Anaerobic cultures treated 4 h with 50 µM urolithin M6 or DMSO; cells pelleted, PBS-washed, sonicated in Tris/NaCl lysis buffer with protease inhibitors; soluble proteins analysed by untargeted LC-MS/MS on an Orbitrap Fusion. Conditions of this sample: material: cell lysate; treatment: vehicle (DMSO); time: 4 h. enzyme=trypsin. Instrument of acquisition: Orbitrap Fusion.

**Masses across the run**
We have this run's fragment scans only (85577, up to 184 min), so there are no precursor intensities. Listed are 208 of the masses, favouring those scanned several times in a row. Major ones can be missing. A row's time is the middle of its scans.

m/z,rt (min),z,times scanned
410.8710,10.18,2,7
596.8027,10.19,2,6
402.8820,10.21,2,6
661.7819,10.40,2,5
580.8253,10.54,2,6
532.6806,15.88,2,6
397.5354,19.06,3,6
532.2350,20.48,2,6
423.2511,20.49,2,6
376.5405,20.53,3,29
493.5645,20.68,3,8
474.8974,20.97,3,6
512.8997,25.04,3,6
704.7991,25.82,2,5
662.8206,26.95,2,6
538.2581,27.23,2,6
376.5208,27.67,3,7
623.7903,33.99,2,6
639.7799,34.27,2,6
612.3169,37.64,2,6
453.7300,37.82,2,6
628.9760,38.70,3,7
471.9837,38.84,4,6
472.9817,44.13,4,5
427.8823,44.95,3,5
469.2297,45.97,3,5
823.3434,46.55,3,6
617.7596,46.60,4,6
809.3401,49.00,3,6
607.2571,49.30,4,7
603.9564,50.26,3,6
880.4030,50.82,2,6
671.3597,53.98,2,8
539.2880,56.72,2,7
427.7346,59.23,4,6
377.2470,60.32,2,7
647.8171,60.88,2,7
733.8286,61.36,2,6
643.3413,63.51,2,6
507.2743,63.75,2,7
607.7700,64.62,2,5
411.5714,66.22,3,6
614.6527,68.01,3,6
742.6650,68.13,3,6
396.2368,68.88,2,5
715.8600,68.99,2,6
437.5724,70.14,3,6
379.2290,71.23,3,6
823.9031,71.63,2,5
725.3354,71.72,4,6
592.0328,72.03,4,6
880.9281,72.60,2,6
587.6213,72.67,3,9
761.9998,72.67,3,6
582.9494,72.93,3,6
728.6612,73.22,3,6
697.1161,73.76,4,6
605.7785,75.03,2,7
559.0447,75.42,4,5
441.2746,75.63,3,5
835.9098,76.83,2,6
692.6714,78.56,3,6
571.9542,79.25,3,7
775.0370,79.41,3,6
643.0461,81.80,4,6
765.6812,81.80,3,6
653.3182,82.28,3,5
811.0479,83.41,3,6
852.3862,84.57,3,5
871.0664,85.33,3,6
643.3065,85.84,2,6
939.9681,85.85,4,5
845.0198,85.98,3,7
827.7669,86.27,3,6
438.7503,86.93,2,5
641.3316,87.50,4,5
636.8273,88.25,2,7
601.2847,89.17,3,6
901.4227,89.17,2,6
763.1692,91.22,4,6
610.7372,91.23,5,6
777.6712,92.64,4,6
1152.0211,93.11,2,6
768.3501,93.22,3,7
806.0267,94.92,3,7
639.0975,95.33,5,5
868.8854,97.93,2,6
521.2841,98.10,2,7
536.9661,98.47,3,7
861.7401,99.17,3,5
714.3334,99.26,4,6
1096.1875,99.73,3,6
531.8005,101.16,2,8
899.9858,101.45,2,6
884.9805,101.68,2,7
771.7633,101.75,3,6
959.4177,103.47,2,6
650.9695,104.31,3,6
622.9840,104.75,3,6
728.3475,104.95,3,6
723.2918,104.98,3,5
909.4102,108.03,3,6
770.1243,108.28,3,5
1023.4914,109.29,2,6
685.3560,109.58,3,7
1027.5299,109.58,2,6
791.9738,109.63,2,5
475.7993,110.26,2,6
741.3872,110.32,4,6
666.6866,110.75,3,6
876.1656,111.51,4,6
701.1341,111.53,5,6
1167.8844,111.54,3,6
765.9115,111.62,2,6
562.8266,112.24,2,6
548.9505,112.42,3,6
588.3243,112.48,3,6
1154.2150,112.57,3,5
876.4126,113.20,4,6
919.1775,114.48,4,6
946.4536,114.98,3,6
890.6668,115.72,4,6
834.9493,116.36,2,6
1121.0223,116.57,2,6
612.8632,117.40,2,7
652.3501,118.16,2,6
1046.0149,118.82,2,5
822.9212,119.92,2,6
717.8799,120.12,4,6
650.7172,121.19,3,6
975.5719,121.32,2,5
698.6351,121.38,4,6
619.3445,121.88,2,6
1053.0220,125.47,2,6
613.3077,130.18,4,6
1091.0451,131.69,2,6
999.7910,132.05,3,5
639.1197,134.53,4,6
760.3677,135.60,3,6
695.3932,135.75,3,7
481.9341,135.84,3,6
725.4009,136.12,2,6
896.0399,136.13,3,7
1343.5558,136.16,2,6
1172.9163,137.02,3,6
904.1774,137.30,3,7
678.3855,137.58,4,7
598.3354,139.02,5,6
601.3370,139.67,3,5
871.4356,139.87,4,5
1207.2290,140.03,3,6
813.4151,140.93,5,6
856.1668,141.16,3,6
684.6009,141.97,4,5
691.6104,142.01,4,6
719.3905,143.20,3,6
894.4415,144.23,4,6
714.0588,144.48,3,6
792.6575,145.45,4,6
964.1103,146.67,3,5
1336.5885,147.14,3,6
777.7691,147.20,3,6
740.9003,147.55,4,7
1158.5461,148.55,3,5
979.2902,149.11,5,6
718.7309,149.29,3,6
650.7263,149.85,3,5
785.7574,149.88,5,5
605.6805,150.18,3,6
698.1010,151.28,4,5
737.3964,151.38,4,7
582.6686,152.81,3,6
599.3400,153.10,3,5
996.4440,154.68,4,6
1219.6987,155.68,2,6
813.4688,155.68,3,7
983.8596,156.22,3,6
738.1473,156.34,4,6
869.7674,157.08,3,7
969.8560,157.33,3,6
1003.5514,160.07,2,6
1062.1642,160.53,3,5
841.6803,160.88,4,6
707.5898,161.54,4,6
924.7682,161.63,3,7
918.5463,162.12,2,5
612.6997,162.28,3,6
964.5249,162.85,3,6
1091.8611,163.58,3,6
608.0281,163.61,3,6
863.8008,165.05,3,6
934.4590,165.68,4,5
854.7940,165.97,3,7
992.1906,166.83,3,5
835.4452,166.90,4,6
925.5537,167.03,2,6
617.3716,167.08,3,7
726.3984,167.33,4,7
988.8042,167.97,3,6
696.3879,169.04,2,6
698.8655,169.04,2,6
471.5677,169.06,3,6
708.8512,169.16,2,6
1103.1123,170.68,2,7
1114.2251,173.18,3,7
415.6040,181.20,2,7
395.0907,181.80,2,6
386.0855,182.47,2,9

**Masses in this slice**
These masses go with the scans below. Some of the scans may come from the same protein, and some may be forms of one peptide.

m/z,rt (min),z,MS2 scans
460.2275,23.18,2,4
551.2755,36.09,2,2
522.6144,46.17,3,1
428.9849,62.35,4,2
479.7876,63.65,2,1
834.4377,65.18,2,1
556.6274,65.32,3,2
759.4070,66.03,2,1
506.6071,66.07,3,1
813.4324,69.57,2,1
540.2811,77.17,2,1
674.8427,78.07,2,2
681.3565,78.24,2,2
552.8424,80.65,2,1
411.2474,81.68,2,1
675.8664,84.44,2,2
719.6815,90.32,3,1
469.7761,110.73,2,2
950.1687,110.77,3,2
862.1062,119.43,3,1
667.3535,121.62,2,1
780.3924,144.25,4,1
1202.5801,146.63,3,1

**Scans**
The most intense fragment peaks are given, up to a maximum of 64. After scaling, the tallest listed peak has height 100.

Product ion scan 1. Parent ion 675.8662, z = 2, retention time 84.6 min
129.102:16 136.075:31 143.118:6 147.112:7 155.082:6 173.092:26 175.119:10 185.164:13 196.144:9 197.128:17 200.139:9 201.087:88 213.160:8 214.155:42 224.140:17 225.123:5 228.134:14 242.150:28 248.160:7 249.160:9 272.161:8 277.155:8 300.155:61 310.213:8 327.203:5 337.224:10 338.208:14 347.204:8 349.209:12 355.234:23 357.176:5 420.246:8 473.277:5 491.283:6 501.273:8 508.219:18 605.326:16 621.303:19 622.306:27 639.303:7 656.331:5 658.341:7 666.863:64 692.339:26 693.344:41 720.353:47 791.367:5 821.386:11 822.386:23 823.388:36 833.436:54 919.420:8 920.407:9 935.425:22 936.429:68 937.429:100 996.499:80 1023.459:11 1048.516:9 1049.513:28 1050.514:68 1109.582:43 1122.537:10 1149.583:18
Fragment matches: 129.102 is y(1)-H2O+, 136.075 is imm Y, 147.112 is y(1)+, 214.155 is a(2)+, 224.140 is b(2)-H2O+, 225.123 is b(2)-NH3+, 242.150 is b(2)+, 248.160 is y(2)+, 337.224 is b(3)-H2O+, 338.208 is b(3)-NH3+, 349.209 is y(3)+, 355.234 is b(3)+, 420.246 is y(4)+, 473.277 is y(5)-H2O+, 491.283 is y(5)+, 501.273 is b(4)-NH3+, 605.326 is y(6)+, 666.863 is prec-H2O++, 720.353 is y(7)+, 833.436 is y(8)+, 996.499 is y(9)+, 1109.582 is y(10)+
Plausible peptides:
  QLIYLDNAATTK	0.99
From: Cysteine desulfurase IscS (nifS, C0CYK9, [Clostridium] asparagiforme)

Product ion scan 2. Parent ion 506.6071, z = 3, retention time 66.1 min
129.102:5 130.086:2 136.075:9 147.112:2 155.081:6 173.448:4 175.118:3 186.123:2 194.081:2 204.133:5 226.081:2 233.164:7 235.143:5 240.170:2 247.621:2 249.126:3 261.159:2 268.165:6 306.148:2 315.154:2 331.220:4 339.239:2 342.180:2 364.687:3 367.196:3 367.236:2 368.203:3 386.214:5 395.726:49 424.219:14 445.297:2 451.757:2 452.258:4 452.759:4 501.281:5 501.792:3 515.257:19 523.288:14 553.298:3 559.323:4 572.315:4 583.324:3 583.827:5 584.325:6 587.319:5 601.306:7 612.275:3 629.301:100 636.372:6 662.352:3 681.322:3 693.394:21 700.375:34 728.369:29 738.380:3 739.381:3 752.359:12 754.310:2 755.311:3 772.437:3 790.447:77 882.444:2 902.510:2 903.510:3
Fragment matches: 129.102 is y(1)-H2O+, 130.086 is y(1)-NH3+, 136.075 is imm Y, 147.112 is y(1)+, 155.081 is PG internal, 186.123 is y(2)-H2O+, 204.133 is y(2)+, 249.126 is b(5)-H2O++, 268.165 is PGI internal, 306.148 is b(6)-H2O++, 315.154 is b(6)++, 364.687 is b(7)++, 367.196 is y(3)+, 367.236 is VPGI internal, 368.203 is b(4)-H2O+, 386.214 is b(4)+, 395.726 is y(8)++, 424.219 is y(4)+, 515.257 is b(5)+, 523.288 is y(5)+, 587.319 is PGIVGY internal, 601.306 is a(6)+, 612.275 is b(6)-NH3+, 629.301 is b(6)+, 636.372 is y(6)+, 693.394 is y(7)+, 700.375 is a(7)+, 728.369 is b(7)+, 790.447 is y(8)+, 882.444 is b(9)+
Plausible peptides:
  RAGTENVPGIVGYGK	0.99
From: Cysteine desulfurase IscS (nifS, C0CYK9, [Clostridium] asparagiforme)

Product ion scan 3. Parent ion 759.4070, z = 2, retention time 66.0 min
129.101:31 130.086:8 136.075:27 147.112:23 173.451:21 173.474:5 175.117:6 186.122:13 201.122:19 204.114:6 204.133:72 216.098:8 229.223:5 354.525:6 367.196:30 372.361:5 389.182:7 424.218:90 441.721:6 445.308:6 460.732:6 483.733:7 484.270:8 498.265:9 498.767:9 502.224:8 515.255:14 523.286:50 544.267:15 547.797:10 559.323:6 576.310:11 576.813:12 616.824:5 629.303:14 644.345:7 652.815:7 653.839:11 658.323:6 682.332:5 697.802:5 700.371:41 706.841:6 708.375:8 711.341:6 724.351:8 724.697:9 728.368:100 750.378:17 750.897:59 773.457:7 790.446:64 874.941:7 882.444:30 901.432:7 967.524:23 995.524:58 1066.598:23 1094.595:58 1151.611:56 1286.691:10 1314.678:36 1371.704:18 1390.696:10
The same neutral mass as scan 2, in a different charge state and at about the same time. Recurring here: scan 2's b(7)+, b(9)+, y(1)+, y(2)+, y(3)+, y(4)+, y(5)+ and y(8)+.
Fragment matches: 129.101 is y(1)-H2O+, 130.086 is y(1)-NH3+, 136.075 is imm Y, 147.112 is y(1)+, 186.122 is y(2)-H2O+, 204.133 is y(2)+, 367.196 is y(3)+, 424.218 is y(4)+, 441.721 is b(9)++, 498.265 is b(10)++, 498.767 is b(10)++ isotope, 515.255 is b(5)+, 523.286 is y(5)+, 547.797 is b(11)++, 576.310 is b(12)++, 576.813 is b(12)++ isotope, 629.303 is b(6)+, 700.371 is a(7)+, 711.341 is b(7)-NH3+, 728.368 is b(7)+, 750.897 is prec-NH3++, 790.446 is y(8)+, 882.444 is b(9)+, 967.524 is a(10)+, 995.524 is b(10)+, 1066.598 is a(11)+, 1094.595 is b(11)+, 1151.611 is b(12)+, 1314.678 is b(13)+, 1371.704 is b(14)+
Plausible peptides:
  RAGTENVPGIVGYGK	0.99
From: Cysteine desulfurase IscS (nifS, C0CYK9, [Clostridium] asparagiforme)

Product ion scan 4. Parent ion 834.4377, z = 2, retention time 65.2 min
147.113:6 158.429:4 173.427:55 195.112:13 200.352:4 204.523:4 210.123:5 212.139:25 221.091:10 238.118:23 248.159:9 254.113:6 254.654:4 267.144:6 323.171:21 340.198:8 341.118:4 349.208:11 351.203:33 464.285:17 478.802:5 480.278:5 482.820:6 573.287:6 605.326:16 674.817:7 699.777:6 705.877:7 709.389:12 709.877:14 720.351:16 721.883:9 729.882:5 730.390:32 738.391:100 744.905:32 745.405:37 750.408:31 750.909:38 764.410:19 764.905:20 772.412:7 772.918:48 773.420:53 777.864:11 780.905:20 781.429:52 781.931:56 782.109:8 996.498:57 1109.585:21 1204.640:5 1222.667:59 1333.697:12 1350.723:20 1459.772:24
Compared with scan 1, the neutral mass is about 317.14 Da heavier. The peaks in common include that scan's y(1)+, y(2)+, y(3)+, y(6)+, y(7)+, y(9)+ and y(10)+.
Fragment matches: 147.113 is y(1)+, 248.159 is y(2)+, 349.208 is y(3)+, 605.326 is y(6)+, 720.351 is y(7)+, 996.498 is y(9)+, 1109.585 is y(10)+, 1222.667 is y(11)+, 1333.697 is y(12)-NH3+, 1350.723 is y(12)+
Plausible peptides:
  [Acetyl]-M[Oxidation]KQLIYLDNAATTK	0.98
From: Cysteine desulfurase IscS (nifS, C0CYK9, [Clostridium] asparagiforme)

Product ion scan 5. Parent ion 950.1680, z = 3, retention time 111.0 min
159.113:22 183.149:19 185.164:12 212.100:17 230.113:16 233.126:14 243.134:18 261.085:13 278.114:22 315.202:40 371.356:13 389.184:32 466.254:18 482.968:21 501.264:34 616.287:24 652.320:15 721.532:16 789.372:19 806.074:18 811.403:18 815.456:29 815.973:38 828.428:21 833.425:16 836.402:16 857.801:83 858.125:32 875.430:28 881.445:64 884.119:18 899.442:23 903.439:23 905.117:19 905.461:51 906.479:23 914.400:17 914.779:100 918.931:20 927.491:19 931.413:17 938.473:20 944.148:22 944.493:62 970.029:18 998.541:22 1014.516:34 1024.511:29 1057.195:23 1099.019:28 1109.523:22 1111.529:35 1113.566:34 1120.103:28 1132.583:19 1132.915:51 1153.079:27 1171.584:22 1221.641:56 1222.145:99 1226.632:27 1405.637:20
Fragment matches: -
Plausible peptides: no confident match

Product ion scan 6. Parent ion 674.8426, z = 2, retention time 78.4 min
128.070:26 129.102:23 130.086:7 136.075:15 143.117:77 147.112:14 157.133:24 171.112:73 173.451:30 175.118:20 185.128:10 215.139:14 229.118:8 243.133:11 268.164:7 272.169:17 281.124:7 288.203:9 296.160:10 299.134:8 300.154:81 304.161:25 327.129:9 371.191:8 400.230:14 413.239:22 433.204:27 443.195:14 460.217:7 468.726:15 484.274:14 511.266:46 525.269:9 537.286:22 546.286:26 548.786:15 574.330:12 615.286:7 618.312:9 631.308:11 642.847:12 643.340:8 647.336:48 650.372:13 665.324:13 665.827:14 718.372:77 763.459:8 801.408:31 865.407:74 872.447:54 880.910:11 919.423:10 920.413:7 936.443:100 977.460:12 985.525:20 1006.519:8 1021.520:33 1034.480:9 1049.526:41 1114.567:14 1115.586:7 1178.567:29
Fragment matches: 143.117 is a(2)+, 157.133 is LA-CO internal, 171.112 is b(2)+, 175.118 is y(1)+, 185.128 is LA internal, 215.139 is TL internal, 229.118 is VE internal, 243.133 is EL internal, 300.154 is b(3)+, 304.161 is y(2)+, 413.239 is b(4)+, 433.204 is y(3)+, 460.217 is y(8)-NH3++, 468.726 is y(8)++, 484.274 is b(5)+, 525.269 is y(9)++, 546.286 is y(4)+, 631.308 is b(6)+, 647.336 is y(5)+, 718.372 is y(6)+, 801.408 is y(7)-CH4SO+, 865.407 is y(7)+, 872.447 is y(8)-CH4SO+, 919.423 is y(8)-NH3+, 936.443 is y(8)+, 985.525 is y(9)-CH4SO+, 1049.526 is y(9)+, 1114.567 is y(10)-CH4SO+, 1178.567 is y(10)+
Plausible peptides:
  AVELAM[Oxidation]ATLEER	0.99
From: Cysteine desulfurase IscS (nifS, C0CYK9, [Clostridium] asparagiforme)

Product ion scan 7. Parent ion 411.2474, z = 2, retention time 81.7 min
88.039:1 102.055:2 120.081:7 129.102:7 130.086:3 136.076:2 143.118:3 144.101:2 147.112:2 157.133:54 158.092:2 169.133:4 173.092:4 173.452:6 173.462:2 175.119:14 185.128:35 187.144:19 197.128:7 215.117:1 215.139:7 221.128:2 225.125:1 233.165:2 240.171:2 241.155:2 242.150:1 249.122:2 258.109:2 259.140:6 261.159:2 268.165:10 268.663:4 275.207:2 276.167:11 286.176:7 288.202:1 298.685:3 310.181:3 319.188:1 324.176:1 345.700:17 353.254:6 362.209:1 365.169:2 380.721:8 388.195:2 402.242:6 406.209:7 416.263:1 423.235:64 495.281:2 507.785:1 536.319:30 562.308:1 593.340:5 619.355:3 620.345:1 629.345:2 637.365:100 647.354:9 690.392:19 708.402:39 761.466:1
Fragment matches: 120.081 is imm F, 157.133 is a(2)+, 158.092 is y(1)-NH3+, 173.092 is AT internal, 175.119 is y(1)+, 185.128 is b(2)+, 187.144 is TL-CO internal, 197.128 is TL-H2O internal, 215.139 is TL internal, 221.128 is FT-CO internal, 233.165 is LF-CO internal, 249.122 is FT internal, 259.140 is y(2)-NH3+, 261.159 is LF internal, 268.165 is b(3)-H2O+, 268.663 is y(4)++, 276.167 is y(2)+, 286.176 is b(3)+, 310.181 is y(5)-H2O++, 319.188 is y(5)++, 345.700 is y(6)-H2O++, 362.209 is TLF internal, 402.242 is prec-H2O++, 406.209 is y(3)-NH3+, 423.235 is y(3)+, 536.319 is y(4)+, 619.355 is y(5)-H2O+, 620.345 is y(5)-NH3+, 637.365 is y(5)+, 690.392 is y(6)-H2O+, 708.402 is y(6)+
Plausible peptides:
  LATLFTR	0.99
From: Folate transporter FolT (CLOSTASPAR_02056, C0CYI0, [Clostridium] asparagiforme)

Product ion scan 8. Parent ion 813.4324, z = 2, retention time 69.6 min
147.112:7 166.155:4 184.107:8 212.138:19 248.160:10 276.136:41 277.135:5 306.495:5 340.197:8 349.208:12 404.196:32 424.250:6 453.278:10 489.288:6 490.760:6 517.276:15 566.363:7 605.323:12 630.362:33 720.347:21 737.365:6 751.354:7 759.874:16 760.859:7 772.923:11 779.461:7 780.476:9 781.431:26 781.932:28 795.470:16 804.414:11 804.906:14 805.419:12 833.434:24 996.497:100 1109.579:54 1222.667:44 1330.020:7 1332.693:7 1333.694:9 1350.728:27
Relative to scan 4, the neutral mass is about 42.01 Da lighter. The peaks in common include that scan's y(2)+, y(3)+, y(6)+, y(7)+, y(9)+, y(10)+, y(11)+ and y(12)+.
Fragment matches: 147.112 is y(1)+, 212.138 is b(2)-CH4SO+, 248.160 is y(2)+, 276.136 is b(2)+, 340.197 is b(3)-CH4SO+, 349.208 is y(3)+, 404.196 is b(3)+, 453.278 is b(4)-CH4SO+, 517.276 is b(4)+, 566.363 is b(5)-CH4SO+, 605.323 is y(6)+, 630.362 is b(5)+, 720.347 is y(7)+, 781.431 is prec-CH4SO++, 781.932 is prec-CH4SO++ isotope, 833.434 is y(8)+, 996.497 is y(9)+, 1109.579 is y(10)+, 1222.667 is y(11)+, 1333.694 is y(12)-NH3+, 1350.728 is y(12)+
Plausible peptides:
  M[Oxidation]KQLIYLDNAATTK	0.99
From: Cysteine desulfurase IscS (nifS, C0CYK9, [Clostridium] asparagiforme)

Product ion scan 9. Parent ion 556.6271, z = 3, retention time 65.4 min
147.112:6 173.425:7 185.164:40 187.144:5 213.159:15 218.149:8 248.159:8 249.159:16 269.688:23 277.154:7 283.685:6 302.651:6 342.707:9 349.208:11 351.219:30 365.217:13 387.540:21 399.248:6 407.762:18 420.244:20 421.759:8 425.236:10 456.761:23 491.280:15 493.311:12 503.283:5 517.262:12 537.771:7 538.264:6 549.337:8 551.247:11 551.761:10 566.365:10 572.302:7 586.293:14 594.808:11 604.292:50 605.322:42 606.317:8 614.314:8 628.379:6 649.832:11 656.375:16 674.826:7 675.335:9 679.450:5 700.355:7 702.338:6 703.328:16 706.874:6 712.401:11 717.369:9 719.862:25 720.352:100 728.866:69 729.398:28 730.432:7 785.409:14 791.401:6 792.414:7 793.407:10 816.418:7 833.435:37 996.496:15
Same neutral mass as scan 4, at another charge and at about the same time. Shared peaks include scan 4's y(1)+, y(2)+, y(3)+, y(6)+, y(7)+ and y(9)+.
Fragment matches: 147.112 is y(1)+, 248.159 is y(2)+, 349.208 is y(3)+, 420.244 is y(4)+, 491.280 is y(5)+, 605.322 is y(6)+, 702.338 is y(7)-H2O+, 703.328 is y(7)-NH3+, 720.352 is y(7)+, 833.435 is y(8)+, 996.496 is y(9)+
Plausible peptides:
  [Acetyl]-M[Oxidation]KQLIYLDNAATTK	0.95
From: Cysteine desulfurase IscS (nifS, C0CYK9, [Clostridium] asparagiforme)

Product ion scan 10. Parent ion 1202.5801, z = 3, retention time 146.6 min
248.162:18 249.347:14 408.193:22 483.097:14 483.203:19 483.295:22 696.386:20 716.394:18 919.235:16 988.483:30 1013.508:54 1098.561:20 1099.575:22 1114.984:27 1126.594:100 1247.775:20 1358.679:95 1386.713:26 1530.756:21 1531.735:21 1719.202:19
Fragment matches: 248.162 is y(2)+, 408.193 is PYF internal, 696.386 is y(6)+, 988.483 is y(8)+, 1013.508 is b(9)+, 1126.594 is b(10)+, 1358.679 is y(12)+, 1386.713 is b(12)+
Plausible peptides:
  TRPEVVEAMLPYFSEYYGNPSSVYEFSTITK at M+1	0.60
From: Cysteine desulfurase IscS (nifS, C0CYK9, [Clostridium] asparagiforme), if the peptide is right

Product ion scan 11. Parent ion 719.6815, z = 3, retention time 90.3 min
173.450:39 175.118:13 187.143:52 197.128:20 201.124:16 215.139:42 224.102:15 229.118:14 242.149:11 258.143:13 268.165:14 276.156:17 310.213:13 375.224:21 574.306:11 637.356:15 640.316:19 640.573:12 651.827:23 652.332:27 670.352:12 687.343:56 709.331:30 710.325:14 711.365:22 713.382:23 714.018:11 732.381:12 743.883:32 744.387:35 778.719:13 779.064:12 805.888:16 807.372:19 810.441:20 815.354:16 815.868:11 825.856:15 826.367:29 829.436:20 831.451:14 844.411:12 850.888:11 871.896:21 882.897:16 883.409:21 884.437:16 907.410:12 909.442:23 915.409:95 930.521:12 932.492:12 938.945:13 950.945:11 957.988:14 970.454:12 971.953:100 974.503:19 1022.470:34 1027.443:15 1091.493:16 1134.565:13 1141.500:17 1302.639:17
Fragment matches: 187.143 is a(2)+, 197.128 is b(2)-H2O+, 215.139 is b(2)+, 258.143 is y(2)-H2O+, 276.156 is y(2)+, 310.213 is b(3)-H2O+, 375.224 is y(3)+, 637.356 is y(5)+, 807.372 is y(13)++, 871.896 is y(14)++, 882.897 is b(15)-H2O++, 915.409 is y(15)++, 971.953 is y(16)++, 1022.470 is y(17)++, 1141.500 is y(9)+
Plausible peptides:
  LTLSEENTKEEMDYVVEK	0.99
From: Cysteine desulfurase IscS (nifS, C0CYK9, [Clostridium] asparagiforme)

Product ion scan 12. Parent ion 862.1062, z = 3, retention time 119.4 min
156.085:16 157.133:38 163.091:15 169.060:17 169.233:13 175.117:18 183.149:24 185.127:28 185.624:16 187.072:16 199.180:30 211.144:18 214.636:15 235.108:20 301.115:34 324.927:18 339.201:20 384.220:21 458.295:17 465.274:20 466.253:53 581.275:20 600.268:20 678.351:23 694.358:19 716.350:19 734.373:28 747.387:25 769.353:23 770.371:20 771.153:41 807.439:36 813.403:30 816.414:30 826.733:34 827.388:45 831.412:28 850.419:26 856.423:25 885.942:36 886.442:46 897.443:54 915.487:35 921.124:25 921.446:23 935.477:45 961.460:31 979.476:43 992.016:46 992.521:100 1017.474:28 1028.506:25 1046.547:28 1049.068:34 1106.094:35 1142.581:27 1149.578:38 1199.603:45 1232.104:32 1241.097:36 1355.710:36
Fragment matches: 169.060 is b(2)-NH3+, 175.117 is y(1)+, 301.115 is b(3)+, 600.268 is b(6)+, 678.351 is y(12)++, 813.403 is y(7)-H2O+, 831.412 is y(7)+, 885.942 is y(16)++, 886.442 is y(16)++ isotope, 935.477 is y(17)++, 992.016 is y(18)++, 992.521 is y(18)++ isotope, 1017.474 is y(9)+, 1106.094 is y(20)++, 1355.710 is y(12)+
Plausible peptides:
  GQDADILVVANMPLKGEVIEGC[+58.0055]PR at M+2	0.90
From: 4-phosphoerythronate dehydrogenase (pdxB, C0CTY9, [Clostridium] asparagiforme)

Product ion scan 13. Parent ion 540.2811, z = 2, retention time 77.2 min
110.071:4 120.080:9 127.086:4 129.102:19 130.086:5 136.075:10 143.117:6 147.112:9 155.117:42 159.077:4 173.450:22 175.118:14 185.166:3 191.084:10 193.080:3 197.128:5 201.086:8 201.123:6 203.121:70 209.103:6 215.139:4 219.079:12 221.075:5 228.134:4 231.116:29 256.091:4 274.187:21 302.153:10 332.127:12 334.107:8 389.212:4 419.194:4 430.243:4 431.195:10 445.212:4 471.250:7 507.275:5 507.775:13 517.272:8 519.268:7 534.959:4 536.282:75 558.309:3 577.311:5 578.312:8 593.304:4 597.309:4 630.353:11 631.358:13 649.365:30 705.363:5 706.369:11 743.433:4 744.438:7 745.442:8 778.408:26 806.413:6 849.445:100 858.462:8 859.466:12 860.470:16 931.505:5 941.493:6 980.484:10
Fragment matches: 136.075 is imm Y, 175.118 is y(1)+, 201.086 is AE internal, 203.121 is a(2)+, 231.116 is b(2)+, 302.153 is b(3)+, 332.127 is MAE internal, 431.195 is b(4)+, 445.212 is MAEI internal, 536.282 is y(4)+, 631.358 is y(5)-H2O+, 649.365 is y(5)+, 778.408 is y(6)+, 849.445 is y(7)+, 980.484 is y(8)+
Plausible peptides:
  VMAEIPYTR	0.99
From: Cysteine desulfurase IscS (nifS, C0CYK9, [Clostridium] asparagiforme)
Probably co-isolated: M[Oxidation]ADILQDVR, charge 2, m/z 538.77; its peaks: 219.079 is b(2)+, 274.187 is y(2)+, 334.107 is b(3)+, 389.212 is y(3)+, 517.272 is y(4)+, 630.353 is y(5)+, 858.462 is y(7)+

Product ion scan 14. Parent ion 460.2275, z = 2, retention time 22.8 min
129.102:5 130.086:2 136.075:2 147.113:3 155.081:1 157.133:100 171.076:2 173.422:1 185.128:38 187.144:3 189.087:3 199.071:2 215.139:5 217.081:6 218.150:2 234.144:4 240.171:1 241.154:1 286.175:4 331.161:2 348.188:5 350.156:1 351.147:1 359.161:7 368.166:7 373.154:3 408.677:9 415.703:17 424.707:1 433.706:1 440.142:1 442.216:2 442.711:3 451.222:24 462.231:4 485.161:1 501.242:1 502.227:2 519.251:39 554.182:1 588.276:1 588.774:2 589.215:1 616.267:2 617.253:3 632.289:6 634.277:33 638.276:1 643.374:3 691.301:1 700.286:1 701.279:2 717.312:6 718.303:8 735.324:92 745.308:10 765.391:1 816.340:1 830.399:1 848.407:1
Fragment matches: -
Plausible peptides: unassigned

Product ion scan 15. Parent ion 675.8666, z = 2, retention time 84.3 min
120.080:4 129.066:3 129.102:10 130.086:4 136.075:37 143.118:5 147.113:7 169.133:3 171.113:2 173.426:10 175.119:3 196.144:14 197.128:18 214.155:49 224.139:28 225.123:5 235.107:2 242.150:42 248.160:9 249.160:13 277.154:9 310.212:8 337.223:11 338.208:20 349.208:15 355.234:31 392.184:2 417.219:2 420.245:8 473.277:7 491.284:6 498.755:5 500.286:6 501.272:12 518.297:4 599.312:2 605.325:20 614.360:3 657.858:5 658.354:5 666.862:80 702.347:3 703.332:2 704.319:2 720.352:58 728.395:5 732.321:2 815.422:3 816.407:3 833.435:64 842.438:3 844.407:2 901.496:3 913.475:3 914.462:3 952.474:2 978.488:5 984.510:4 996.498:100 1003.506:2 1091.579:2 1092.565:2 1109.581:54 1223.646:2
Same precursor as scan 1 and at about the same time. Recurring here: scan 1's y(3)+, y(4)+, y(5)+, y(6)+, y(7)+, y(8)+, y(9)+ and y(10)+.
Fragment matches: 129.102 is y(1)-H2O+, 130.086 is y(1)-NH3+, 136.075 is imm Y, 147.113 is y(1)+, 214.155 is a(2)+, 224.139 is b(2)-H2O+, 225.123 is b(2)-NH3+, 242.150 is b(2)+, 248.160 is y(2)+, 249.160 is IY-CO internal, 277.154 is IY internal, 337.223 is b(3)-H2O+, 338.208 is b(3)-NH3+, 349.208 is y(3)+, 355.234 is b(3)+, 392.184 is YLD internal, 417.219 is y(8)++, 420.245 is y(4)+, 491.284 is y(5)+, 498.755 is y(9)++, 500.286 is b(4)-H2O+, 501.272 is b(4)-NH3+, 518.297 is b(4)+, 605.325 is y(6)+, 614.360 is b(5)-NH3+, 666.862 is prec-H2O++, 702.347 is y(7)-H2O+, 703.332 is y(7)-NH3+, 720.352 is y(7)+, 728.395 is b(6)-H2O+, 815.422 is y(8)-H2O+, 816.407 is y(8)-NH3+, 833.435 is y(8)+, 842.438 is b(7)-H2O+, 913.475 is b(8)-H2O+, 914.462 is b(8)-NH3+, 978.488 is y(9)-H2O+, 984.510 is b(9)-H2O+, 996.498 is y(9)+, 1091.579 is y(10)-H2O+, 1092.565 is y(10)-NH3+, 1109.581 is y(10)+
Plausible peptides:
  QLIYLDNAATTK	0.99
From: Cysteine desulfurase IscS (nifS, C0CYK9, [Clostridium] asparagiforme)

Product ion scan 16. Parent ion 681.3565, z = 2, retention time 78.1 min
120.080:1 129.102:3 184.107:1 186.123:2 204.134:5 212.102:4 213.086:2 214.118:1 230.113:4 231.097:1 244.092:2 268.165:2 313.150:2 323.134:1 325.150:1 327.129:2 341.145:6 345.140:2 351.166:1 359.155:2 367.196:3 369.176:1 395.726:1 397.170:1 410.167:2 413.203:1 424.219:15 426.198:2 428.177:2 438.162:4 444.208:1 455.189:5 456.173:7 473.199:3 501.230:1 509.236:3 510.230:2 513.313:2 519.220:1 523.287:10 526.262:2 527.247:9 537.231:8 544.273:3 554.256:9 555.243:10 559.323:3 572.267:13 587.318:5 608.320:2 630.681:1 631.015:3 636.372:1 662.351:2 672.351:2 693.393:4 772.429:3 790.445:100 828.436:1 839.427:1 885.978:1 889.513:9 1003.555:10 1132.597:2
Against scan 3, this peptide measures about 156.10 Da lighter. Recurring here: that scan's y(2)+, y(3)+, y(4)+, y(5)+ and y(8)+. Shifted by that mass: scan 3's b(5)+ to 359.155 (b(4)+ here), b(6)+ to 473.199 (b(5)+ here), b(7)+ to 572.267 (b(6)+ here), b(10)+ to 839.427 (b(9)+ here).
Fragment matches: 129.102 is y(1)-H2O+, 186.123 is y(2)-H2O+, 204.134 is y(2)+, 212.102 is b(3)-H2O+, 213.086 is TE-H2O internal, 214.118 is NV internal, 230.113 is b(3)+, 231.097 is TE internal, 244.092 is EN internal, 268.165 is PGI internal, 327.129 is TEN-H2O internal, 341.145 is b(4)-H2O+, 345.140 is TEN internal, 359.155 is b(4)+, 367.196 is y(3)+, 395.726 is y(8)++, 424.219 is y(4)+, 444.208 is TENV internal, 455.189 is b(5)-H2O+, 456.173 is b(5)-NH3+, 473.199 is b(5)+, 523.287 is y(5)+, 544.273 is a(6)+, 554.256 is b(6)-H2O+, 555.243 is b(6)-NH3+, 572.267 is b(6)+, 587.318 is PGIVGY internal, 608.320 is y(12)-H2O++, 636.372 is y(6)+, 672.351 is prec-H2O++, 693.393 is y(7)+, 790.445 is y(8)+, 839.427 is b(9)+, 889.513 is y(9)+, 1003.555 is y(10)+, 1132.597 is y(11)+
Plausible peptides:
  AGTENVPGIVGYGK	0.99
From: Cysteine desulfurase IscS (nifS, C0CYK9, [Clostridium] asparagiforme)

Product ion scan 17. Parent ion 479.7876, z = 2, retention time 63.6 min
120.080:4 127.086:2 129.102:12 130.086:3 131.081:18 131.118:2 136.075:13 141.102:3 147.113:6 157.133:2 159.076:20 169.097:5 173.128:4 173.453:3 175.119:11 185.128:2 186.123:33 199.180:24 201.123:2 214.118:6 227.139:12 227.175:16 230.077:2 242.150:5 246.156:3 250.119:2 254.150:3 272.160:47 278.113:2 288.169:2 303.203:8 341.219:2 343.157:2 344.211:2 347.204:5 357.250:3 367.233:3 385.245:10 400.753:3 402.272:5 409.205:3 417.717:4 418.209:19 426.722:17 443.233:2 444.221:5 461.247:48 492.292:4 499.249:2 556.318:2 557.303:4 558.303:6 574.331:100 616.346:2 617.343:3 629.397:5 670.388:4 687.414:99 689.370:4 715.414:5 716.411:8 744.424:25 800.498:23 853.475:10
Fragment matches: 131.081 is a(2)+, 157.133 is AI-CO internal, 159.076 is b(2)+, 175.119 is y(1)+, 185.128 is AI internal, 199.180 is IL-CO internal, 227.175 is IL internal, 246.156 is y(2)+, 254.150 is b(3)-H2O+, 272.160 is b(3)+, 341.219 is LIN internal, 344.211 is y(6)++, 347.204 is y(3)+, 357.250 is a(4)+, 367.233 is b(4)-H2O+, 385.245 is b(4)+, 400.753 is y(7)++, 443.233 is y(4)-H2O+, 444.221 is y(4)-NH3+, 461.247 is y(4)+, 556.318 is y(5)-H2O+, 557.303 is y(5)-NH3+, 574.331 is y(5)+, 670.388 is y(6)-NH3+, 687.414 is y(6)+, 800.498 is y(7)+
Plausible peptides:
  SAILINTAR	0.99
From: 4-phosphoerythronate dehydrogenase (pdxB, C0CTY9, [Clostridium] asparagiforme)
Probably co-isolated: NVDNIVGVK, charge 2, m/z 479.27; its peaks: 147.113 is y(1)+, 214.118 is b(2)+, 303.203 is y(3)+, 402.272 is y(4)+, 629.397 is y(6)+, 744.424 is y(7)+

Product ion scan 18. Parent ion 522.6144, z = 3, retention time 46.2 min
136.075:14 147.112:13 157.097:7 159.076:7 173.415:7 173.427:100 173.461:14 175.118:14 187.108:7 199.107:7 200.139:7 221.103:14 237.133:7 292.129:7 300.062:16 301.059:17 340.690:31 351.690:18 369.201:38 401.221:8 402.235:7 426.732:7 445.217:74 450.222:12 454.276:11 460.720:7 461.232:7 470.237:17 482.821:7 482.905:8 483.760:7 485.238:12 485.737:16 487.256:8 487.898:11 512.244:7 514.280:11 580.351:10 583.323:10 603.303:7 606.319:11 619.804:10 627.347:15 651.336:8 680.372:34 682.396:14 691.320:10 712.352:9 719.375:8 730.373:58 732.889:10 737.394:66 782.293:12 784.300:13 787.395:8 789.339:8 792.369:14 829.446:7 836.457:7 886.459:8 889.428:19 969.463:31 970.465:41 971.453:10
Fragment matches: 147.112 is y(1)+, 159.076 is b(2)+, 187.108 is y(2)-NH3+, 340.690 is y(6)++, 369.201 is y(7)++, 454.276 is y(4)+, 583.323 is y(5)+, 680.372 is y(6)+, 712.352 is b(8)-H2O+, 719.375 is y(7)-H2O+, 730.373 is b(8)+, 732.889 is y(15)++, 737.394 is y(7)+, 829.446 is b(9)+, 836.457 is y(8)+, 886.459 is b(10)+
Plausible peptides:
  TGGTKDGLVGPELHGK	0.99
From: 4-phosphoerythronate dehydrogenase (pdxB, C0CTY9, [Clostridium] asparagiforme)

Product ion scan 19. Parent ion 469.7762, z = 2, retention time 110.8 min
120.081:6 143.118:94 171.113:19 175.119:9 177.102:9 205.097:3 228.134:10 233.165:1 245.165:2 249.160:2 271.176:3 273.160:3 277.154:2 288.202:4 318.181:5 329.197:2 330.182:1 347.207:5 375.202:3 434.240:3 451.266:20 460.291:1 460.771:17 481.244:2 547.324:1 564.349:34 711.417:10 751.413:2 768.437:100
Fragment matches: 120.081 is imm F, 143.118 is a(2)+, 171.113 is b(2)+, 175.119 is y(1)+, 177.102 is GF-CO internal, 205.097 is GF internal, 228.134 is b(3)+, 249.160 is LY-CO internal, 271.176 is y(2)-NH3+, 277.154 is LY internal, 288.202 is y(2)+, 318.181 is IGF internal, 347.207 is a(4)+, 375.202 is b(4)+, 434.240 is y(3)-NH3+, 451.266 is y(3)+, 460.771 is prec-H2O++, 481.244 is GFLY internal, 547.324 is y(4)-NH3+, 564.349 is y(4)+, 711.417 is y(5)+, 751.413 is y(6)-NH3+, 768.437 is y(6)+
Plausible peptides:
  GIGFLYIR	0.99
From: Cysteine desulfurase IscS (nifS, C0CYK9, [Clostridium] asparagiforme)

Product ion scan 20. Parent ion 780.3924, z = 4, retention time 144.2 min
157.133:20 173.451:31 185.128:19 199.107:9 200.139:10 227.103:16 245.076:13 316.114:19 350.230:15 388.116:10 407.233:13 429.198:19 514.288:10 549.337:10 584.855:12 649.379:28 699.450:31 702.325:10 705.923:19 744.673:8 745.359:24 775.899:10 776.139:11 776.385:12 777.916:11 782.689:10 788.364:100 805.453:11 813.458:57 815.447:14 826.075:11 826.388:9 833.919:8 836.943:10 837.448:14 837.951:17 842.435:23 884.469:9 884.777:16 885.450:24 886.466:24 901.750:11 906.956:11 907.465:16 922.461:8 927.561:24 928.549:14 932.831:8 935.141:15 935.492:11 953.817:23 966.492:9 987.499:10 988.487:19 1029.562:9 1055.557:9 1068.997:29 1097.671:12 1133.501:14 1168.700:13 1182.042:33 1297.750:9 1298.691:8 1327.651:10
Fragment matches: -
Plausible peptides: unidentified
A peptide near this m/z would explain some peaks: TGTGFDAYKEEFVDM[Oxidation]IEAGILDPVKVTR, charge 4, m/z 780.14; its peaks: 699.450 is y(6)+, 927.561 is y(8)+, 1097.671 is y(10)+, 1168.700 is y(11)+, 1297.750 is y(12)+

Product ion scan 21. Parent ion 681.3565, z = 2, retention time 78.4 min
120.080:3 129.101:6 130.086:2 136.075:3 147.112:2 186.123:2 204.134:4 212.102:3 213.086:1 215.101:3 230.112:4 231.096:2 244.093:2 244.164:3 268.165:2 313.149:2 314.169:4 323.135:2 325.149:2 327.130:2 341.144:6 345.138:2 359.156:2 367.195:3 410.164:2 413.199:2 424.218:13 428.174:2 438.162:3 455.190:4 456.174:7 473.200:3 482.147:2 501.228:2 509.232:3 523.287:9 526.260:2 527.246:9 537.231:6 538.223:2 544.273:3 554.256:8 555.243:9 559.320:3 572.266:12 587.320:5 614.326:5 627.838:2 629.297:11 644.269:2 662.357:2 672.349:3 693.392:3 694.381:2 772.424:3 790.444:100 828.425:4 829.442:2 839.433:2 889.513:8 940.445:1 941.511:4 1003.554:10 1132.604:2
Same precursor as scan 16 and at about the same time. The peaks in common include that scan's y(3)+, y(4)+, y(5)+, y(7)+, y(8)+, y(9)+, y(10)+ and y(11)+.
Fragment matches: 129.101 is y(1)-H2O+, 130.086 is y(1)-NH3+, 136.075 is imm Y, 147.112 is y(1)+, 186.123 is y(2)-H2O+, 204.134 is y(2)+, 212.102 is b(3)-H2O+, 213.086 is TE-H2O internal, 230.112 is b(3)+, 231.096 is TE internal, 244.093 is EN internal, 268.165 is PGI internal, 327.130 is TEN-H2O internal, 341.144 is b(4)-H2O+, 345.138 is TEN internal, 359.156 is b(4)+, 367.195 is y(3)+, 424.218 is y(4)+, 455.190 is b(5)-H2O+, 456.174 is b(5)-NH3+, 473.200 is b(5)+, 523.287 is y(5)+, 544.273 is a(6)+, 554.256 is b(6)-H2O+, 555.243 is b(6)-NH3+, 572.266 is b(6)+, 587.320 is PGIVGY internal, 672.349 is prec-H2O++, 693.392 is y(7)+, 790.444 is y(8)+, 839.433 is b(9)+, 889.513 is y(9)+, 1003.554 is y(10)+, 1132.604 is y(11)+
Plausible peptides:
  AGTENVPGIVGYGK	0.99
From: Cysteine desulfurase IscS (nifS, C0CYK9, [Clostridium] asparagiforme)

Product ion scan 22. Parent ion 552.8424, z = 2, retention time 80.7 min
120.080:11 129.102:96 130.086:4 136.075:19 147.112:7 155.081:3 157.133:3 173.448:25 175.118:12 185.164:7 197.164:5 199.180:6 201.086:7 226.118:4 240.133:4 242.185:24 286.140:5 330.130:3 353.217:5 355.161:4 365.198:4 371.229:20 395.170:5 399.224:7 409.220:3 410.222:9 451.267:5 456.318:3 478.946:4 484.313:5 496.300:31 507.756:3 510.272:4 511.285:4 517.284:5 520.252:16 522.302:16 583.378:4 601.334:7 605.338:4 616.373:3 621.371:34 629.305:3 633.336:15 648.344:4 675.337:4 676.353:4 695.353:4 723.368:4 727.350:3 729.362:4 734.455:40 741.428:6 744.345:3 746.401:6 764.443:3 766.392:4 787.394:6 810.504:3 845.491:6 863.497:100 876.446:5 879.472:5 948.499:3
Fragment matches: 136.075 is imm Y, 175.118 is y(1)+, 242.185 is b(2)+, 353.217 is b(3)-H2O+, 371.229 is b(3)+, 451.267 is y(3)+, 456.318 is a(4)+, 484.313 is b(4)+, 496.300 is y(8)++, 522.302 is y(4)+, 583.378 is b(5)+, 621.371 is y(5)+, 734.455 is y(6)+, 845.491 is y(7)-H2O+, 863.497 is y(7)+
Plausible peptides:
  LKEIVAYLR	0.99
From: Cysteine desulfurase IscS (nifS, C0CYK9, [Clostridium] asparagiforme)

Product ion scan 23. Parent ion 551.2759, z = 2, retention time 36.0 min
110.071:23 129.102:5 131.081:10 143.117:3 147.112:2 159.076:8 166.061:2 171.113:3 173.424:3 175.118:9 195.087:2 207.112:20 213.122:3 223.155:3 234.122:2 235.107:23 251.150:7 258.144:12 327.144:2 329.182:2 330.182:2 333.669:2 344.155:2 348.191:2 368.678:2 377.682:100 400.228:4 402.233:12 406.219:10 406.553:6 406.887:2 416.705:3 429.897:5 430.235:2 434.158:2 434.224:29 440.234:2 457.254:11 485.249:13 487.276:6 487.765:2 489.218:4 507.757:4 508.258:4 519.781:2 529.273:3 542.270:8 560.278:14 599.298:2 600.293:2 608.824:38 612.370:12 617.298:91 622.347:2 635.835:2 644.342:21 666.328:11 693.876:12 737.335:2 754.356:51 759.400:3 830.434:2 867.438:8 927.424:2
Fragment matches: 110.071 is imm H, 175.118 is y(1)+, 195.087 is HG internal, 207.112 is a(2)+, 223.155 is IH-CO internal, 235.107 is b(2)+, 251.150 is IH internal, 330.182 is b(3)-H2O+, 348.191 is b(3)+, 368.678 is y(7)-H2O++, 377.682 is y(7)++, 434.224 is y(8)++, 457.254 is a(4)+, 485.249 is b(4)+, 507.757 is y(9)++, 508.258 is y(9)++ isotope, 542.270 is b(5)+, 560.278 is y(5)+, 617.298 is y(6)+, 737.335 is y(7)-NH3+, 754.356 is y(7)+, 867.438 is y(8)+, 927.424 is b(9)+
Plausible peptides:
  SFIHGGAQER	0.99
From: Cysteine desulfurase IscS (nifS, C0CYK9, [Clostridium] asparagiforme)
Probably co-isolated: TGNAM[Oxidation]PIPASK, charge 2, m/z 551.78; its peaks: 147.112 is y(1)+, 159.076 is b(2)+, 344.155 is b(4)+, 402.233 is y(4)+, 612.370 is y(6)+, 759.400 is y(7)+

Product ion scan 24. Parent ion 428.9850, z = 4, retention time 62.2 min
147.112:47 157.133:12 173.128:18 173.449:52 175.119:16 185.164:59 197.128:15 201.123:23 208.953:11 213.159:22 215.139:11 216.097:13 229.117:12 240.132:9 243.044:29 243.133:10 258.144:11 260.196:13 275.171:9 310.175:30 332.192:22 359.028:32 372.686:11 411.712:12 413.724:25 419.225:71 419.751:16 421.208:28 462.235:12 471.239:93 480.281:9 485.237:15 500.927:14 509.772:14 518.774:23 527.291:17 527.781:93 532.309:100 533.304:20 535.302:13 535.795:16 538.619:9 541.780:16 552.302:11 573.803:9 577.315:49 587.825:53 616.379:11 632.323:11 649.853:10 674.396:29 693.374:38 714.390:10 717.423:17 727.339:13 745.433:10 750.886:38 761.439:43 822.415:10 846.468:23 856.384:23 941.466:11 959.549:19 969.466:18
Fragment matches: -
Plausible peptides: none found

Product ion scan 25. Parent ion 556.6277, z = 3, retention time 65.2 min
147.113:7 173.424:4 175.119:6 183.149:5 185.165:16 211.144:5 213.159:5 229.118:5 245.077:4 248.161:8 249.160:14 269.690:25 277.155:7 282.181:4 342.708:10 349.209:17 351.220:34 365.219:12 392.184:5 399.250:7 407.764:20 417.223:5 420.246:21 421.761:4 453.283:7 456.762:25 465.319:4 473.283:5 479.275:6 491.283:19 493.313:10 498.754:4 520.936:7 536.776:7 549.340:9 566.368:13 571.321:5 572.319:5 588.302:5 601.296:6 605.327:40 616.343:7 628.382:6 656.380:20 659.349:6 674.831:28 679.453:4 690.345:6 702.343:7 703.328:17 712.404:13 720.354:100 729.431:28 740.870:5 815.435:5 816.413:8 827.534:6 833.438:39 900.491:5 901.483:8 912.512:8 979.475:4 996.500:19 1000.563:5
Same neutral mass as scan 4, at another charge and at about the same time. The peaks in common include that scan's y(1)+, y(2)+, y(3)+, y(6)+, y(7)+ and y(9)+.
Fragment matches: 147.113 is y(1)+, 229.118 is LD internal, 248.161 is y(2)+, 249.160 is IY-CO internal, 277.155 is IY internal, 349.209 is y(3)+, 392.184 is YLD internal, 417.223 is y(8)++, 420.246 is y(4)+, 491.283 is y(5)+, 498.754 is y(9)++, 588.302 is y(6)-NH3+, 605.327 is y(6)+, 702.343 is y(7)-H2O+, 703.328 is y(7)-NH3+, 720.354 is y(7)+, 816.413 is y(8)-NH3+, 833.438 is y(8)+, 979.475 is y(9)-NH3+, 996.500 is y(9)+
Plausible peptides:
  [Acetyl]-M[Oxidation]KQLIYLDNAATTK	0.90
  M[Oxidation]K[Acetyl]QLIYLDNAATTK	0.10
These differ only in where the modification sits.
From: Cysteine desulfurase IscS (nifS, C0CYK9, [Clostridium] asparagiforme)

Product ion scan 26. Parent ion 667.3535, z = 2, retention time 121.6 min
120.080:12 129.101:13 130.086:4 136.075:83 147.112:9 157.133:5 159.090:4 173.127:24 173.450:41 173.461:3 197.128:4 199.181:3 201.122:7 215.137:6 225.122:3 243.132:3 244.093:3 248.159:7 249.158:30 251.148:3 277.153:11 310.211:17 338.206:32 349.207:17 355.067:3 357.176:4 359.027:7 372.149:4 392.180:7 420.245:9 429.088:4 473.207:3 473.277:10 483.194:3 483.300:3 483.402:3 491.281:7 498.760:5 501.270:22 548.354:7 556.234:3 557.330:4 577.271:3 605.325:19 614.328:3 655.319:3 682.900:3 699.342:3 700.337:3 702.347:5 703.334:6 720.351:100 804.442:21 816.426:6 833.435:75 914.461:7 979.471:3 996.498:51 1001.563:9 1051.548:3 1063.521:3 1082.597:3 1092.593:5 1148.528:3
Relative to scan 1, the neutral mass is about 17.03 Da lighter. The peaks in common include that scan's y(2)+, y(3)+, y(4)+, y(5)+, y(6)+, y(7)+, y(8)+ and y(9)+. Moved by the same mass: that scan's b(2)+ to 225.122, b(3)+ to 338.206.
Fragment matches: 129.101 is y(1)-H2O+, 130.086 is y(1)-NH3+, 136.075 is imm Y, 147.112 is y(1)+, 197.128 is a(2)+, 225.122 is b(2)+, 248.159 is y(2)+, 249.158 is IY-CO internal, 277.153 is IY internal, 310.211 is a(3)+, 338.206 is b(3)+, 349.207 is y(3)+, 372.149 is DNAA internal, 392.180 is YLD internal, 420.245 is y(4)+, 473.277 is a(4)+, 491.281 is y(5)+, 501.270 is b(4)+, 605.325 is y(6)+, 702.347 is y(7)-H2O+, 720.351 is y(7)+, 833.435 is y(8)+, 914.461 is b(8)+, 979.471 is y(9)-NH3+, 996.498 is y(9)+
Plausible peptides:
  [Gln->pyro-Glu]-QLIYLDNAATTK	0.99
From: Cysteine desulfurase IscS (nifS, C0CYK9, [Clostridium] asparagiforme)

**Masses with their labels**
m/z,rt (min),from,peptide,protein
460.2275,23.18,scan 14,not assigned,-
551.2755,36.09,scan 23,SFIHGGAQER,nifS
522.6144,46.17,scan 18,TGGTKDGLVGPELHGK,pdxB
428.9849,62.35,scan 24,not assigned,-
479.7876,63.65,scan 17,SAILINTAR,pdxB
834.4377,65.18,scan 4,[Acetyl]-M[Oxidation]KQLIYLDNAATTK,nifS
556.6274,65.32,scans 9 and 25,[Acetyl]-M[Oxidation]KQLIYLDNAATTK,nifS
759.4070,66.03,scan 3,RAGTENVPGIVGYGK,nifS
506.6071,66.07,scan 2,RAGTENVPGIVGYGK,nifS
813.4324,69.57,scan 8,M[Oxidation]KQLIYLDNAATTK,nifS
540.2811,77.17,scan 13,VMAEIPYTR,nifS
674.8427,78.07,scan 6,AVELAM[Oxidation]ATLEER,nifS
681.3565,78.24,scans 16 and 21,AGTENVPGIVGYGK,nifS
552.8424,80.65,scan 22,LKEIVAYLR,nifS
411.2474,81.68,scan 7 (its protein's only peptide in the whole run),LATLFTR,Folate transporter FolT (C0CYI0) (rests on one peptide)
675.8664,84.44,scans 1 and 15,QLIYLDNAATTK,nifS
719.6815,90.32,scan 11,LTLSEENTKEEMDYVVEK,nifS
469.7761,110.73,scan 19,GIGFLYIR,nifS
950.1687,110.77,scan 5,not assigned,-
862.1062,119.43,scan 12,GQDADILVVANMPLKGEVIEGC[+58.0055]PR at M+2,pdxB
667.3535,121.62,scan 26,[Gln->pyro-Glu]-QLIYLDNAATTK,nifS
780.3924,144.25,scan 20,not assigned,-
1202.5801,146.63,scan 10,TRPEVVEAMLPYFSEYYGNPSSVYEFSTITK at M+1 (uncertain),"nifS, if the peptide is right"

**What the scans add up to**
- Scans 1, 2, 3, 4, 6, 8, 9, 11, 13, 15, 16, 19, 21, 22, 23, 25 and 26: 10 peptides of Cysteine desulfurase IscS (nifS, C0CYK9, [Clostridium] asparagiforme). These scans cover residues 1-14, 209-216, 223-232, 235-261, 276-284 and 353-379 of its 394 residues. Scan 10 may belong here too.
- Scans 12, 17 and 18: 3 peptides of 4-phosphoerythronate dehydrogenase (pdxB, C0CTY9, [Clostridium] asparagiforme). These scans cover residues 47-70, 131-146 and 227-235 of its 320 residues.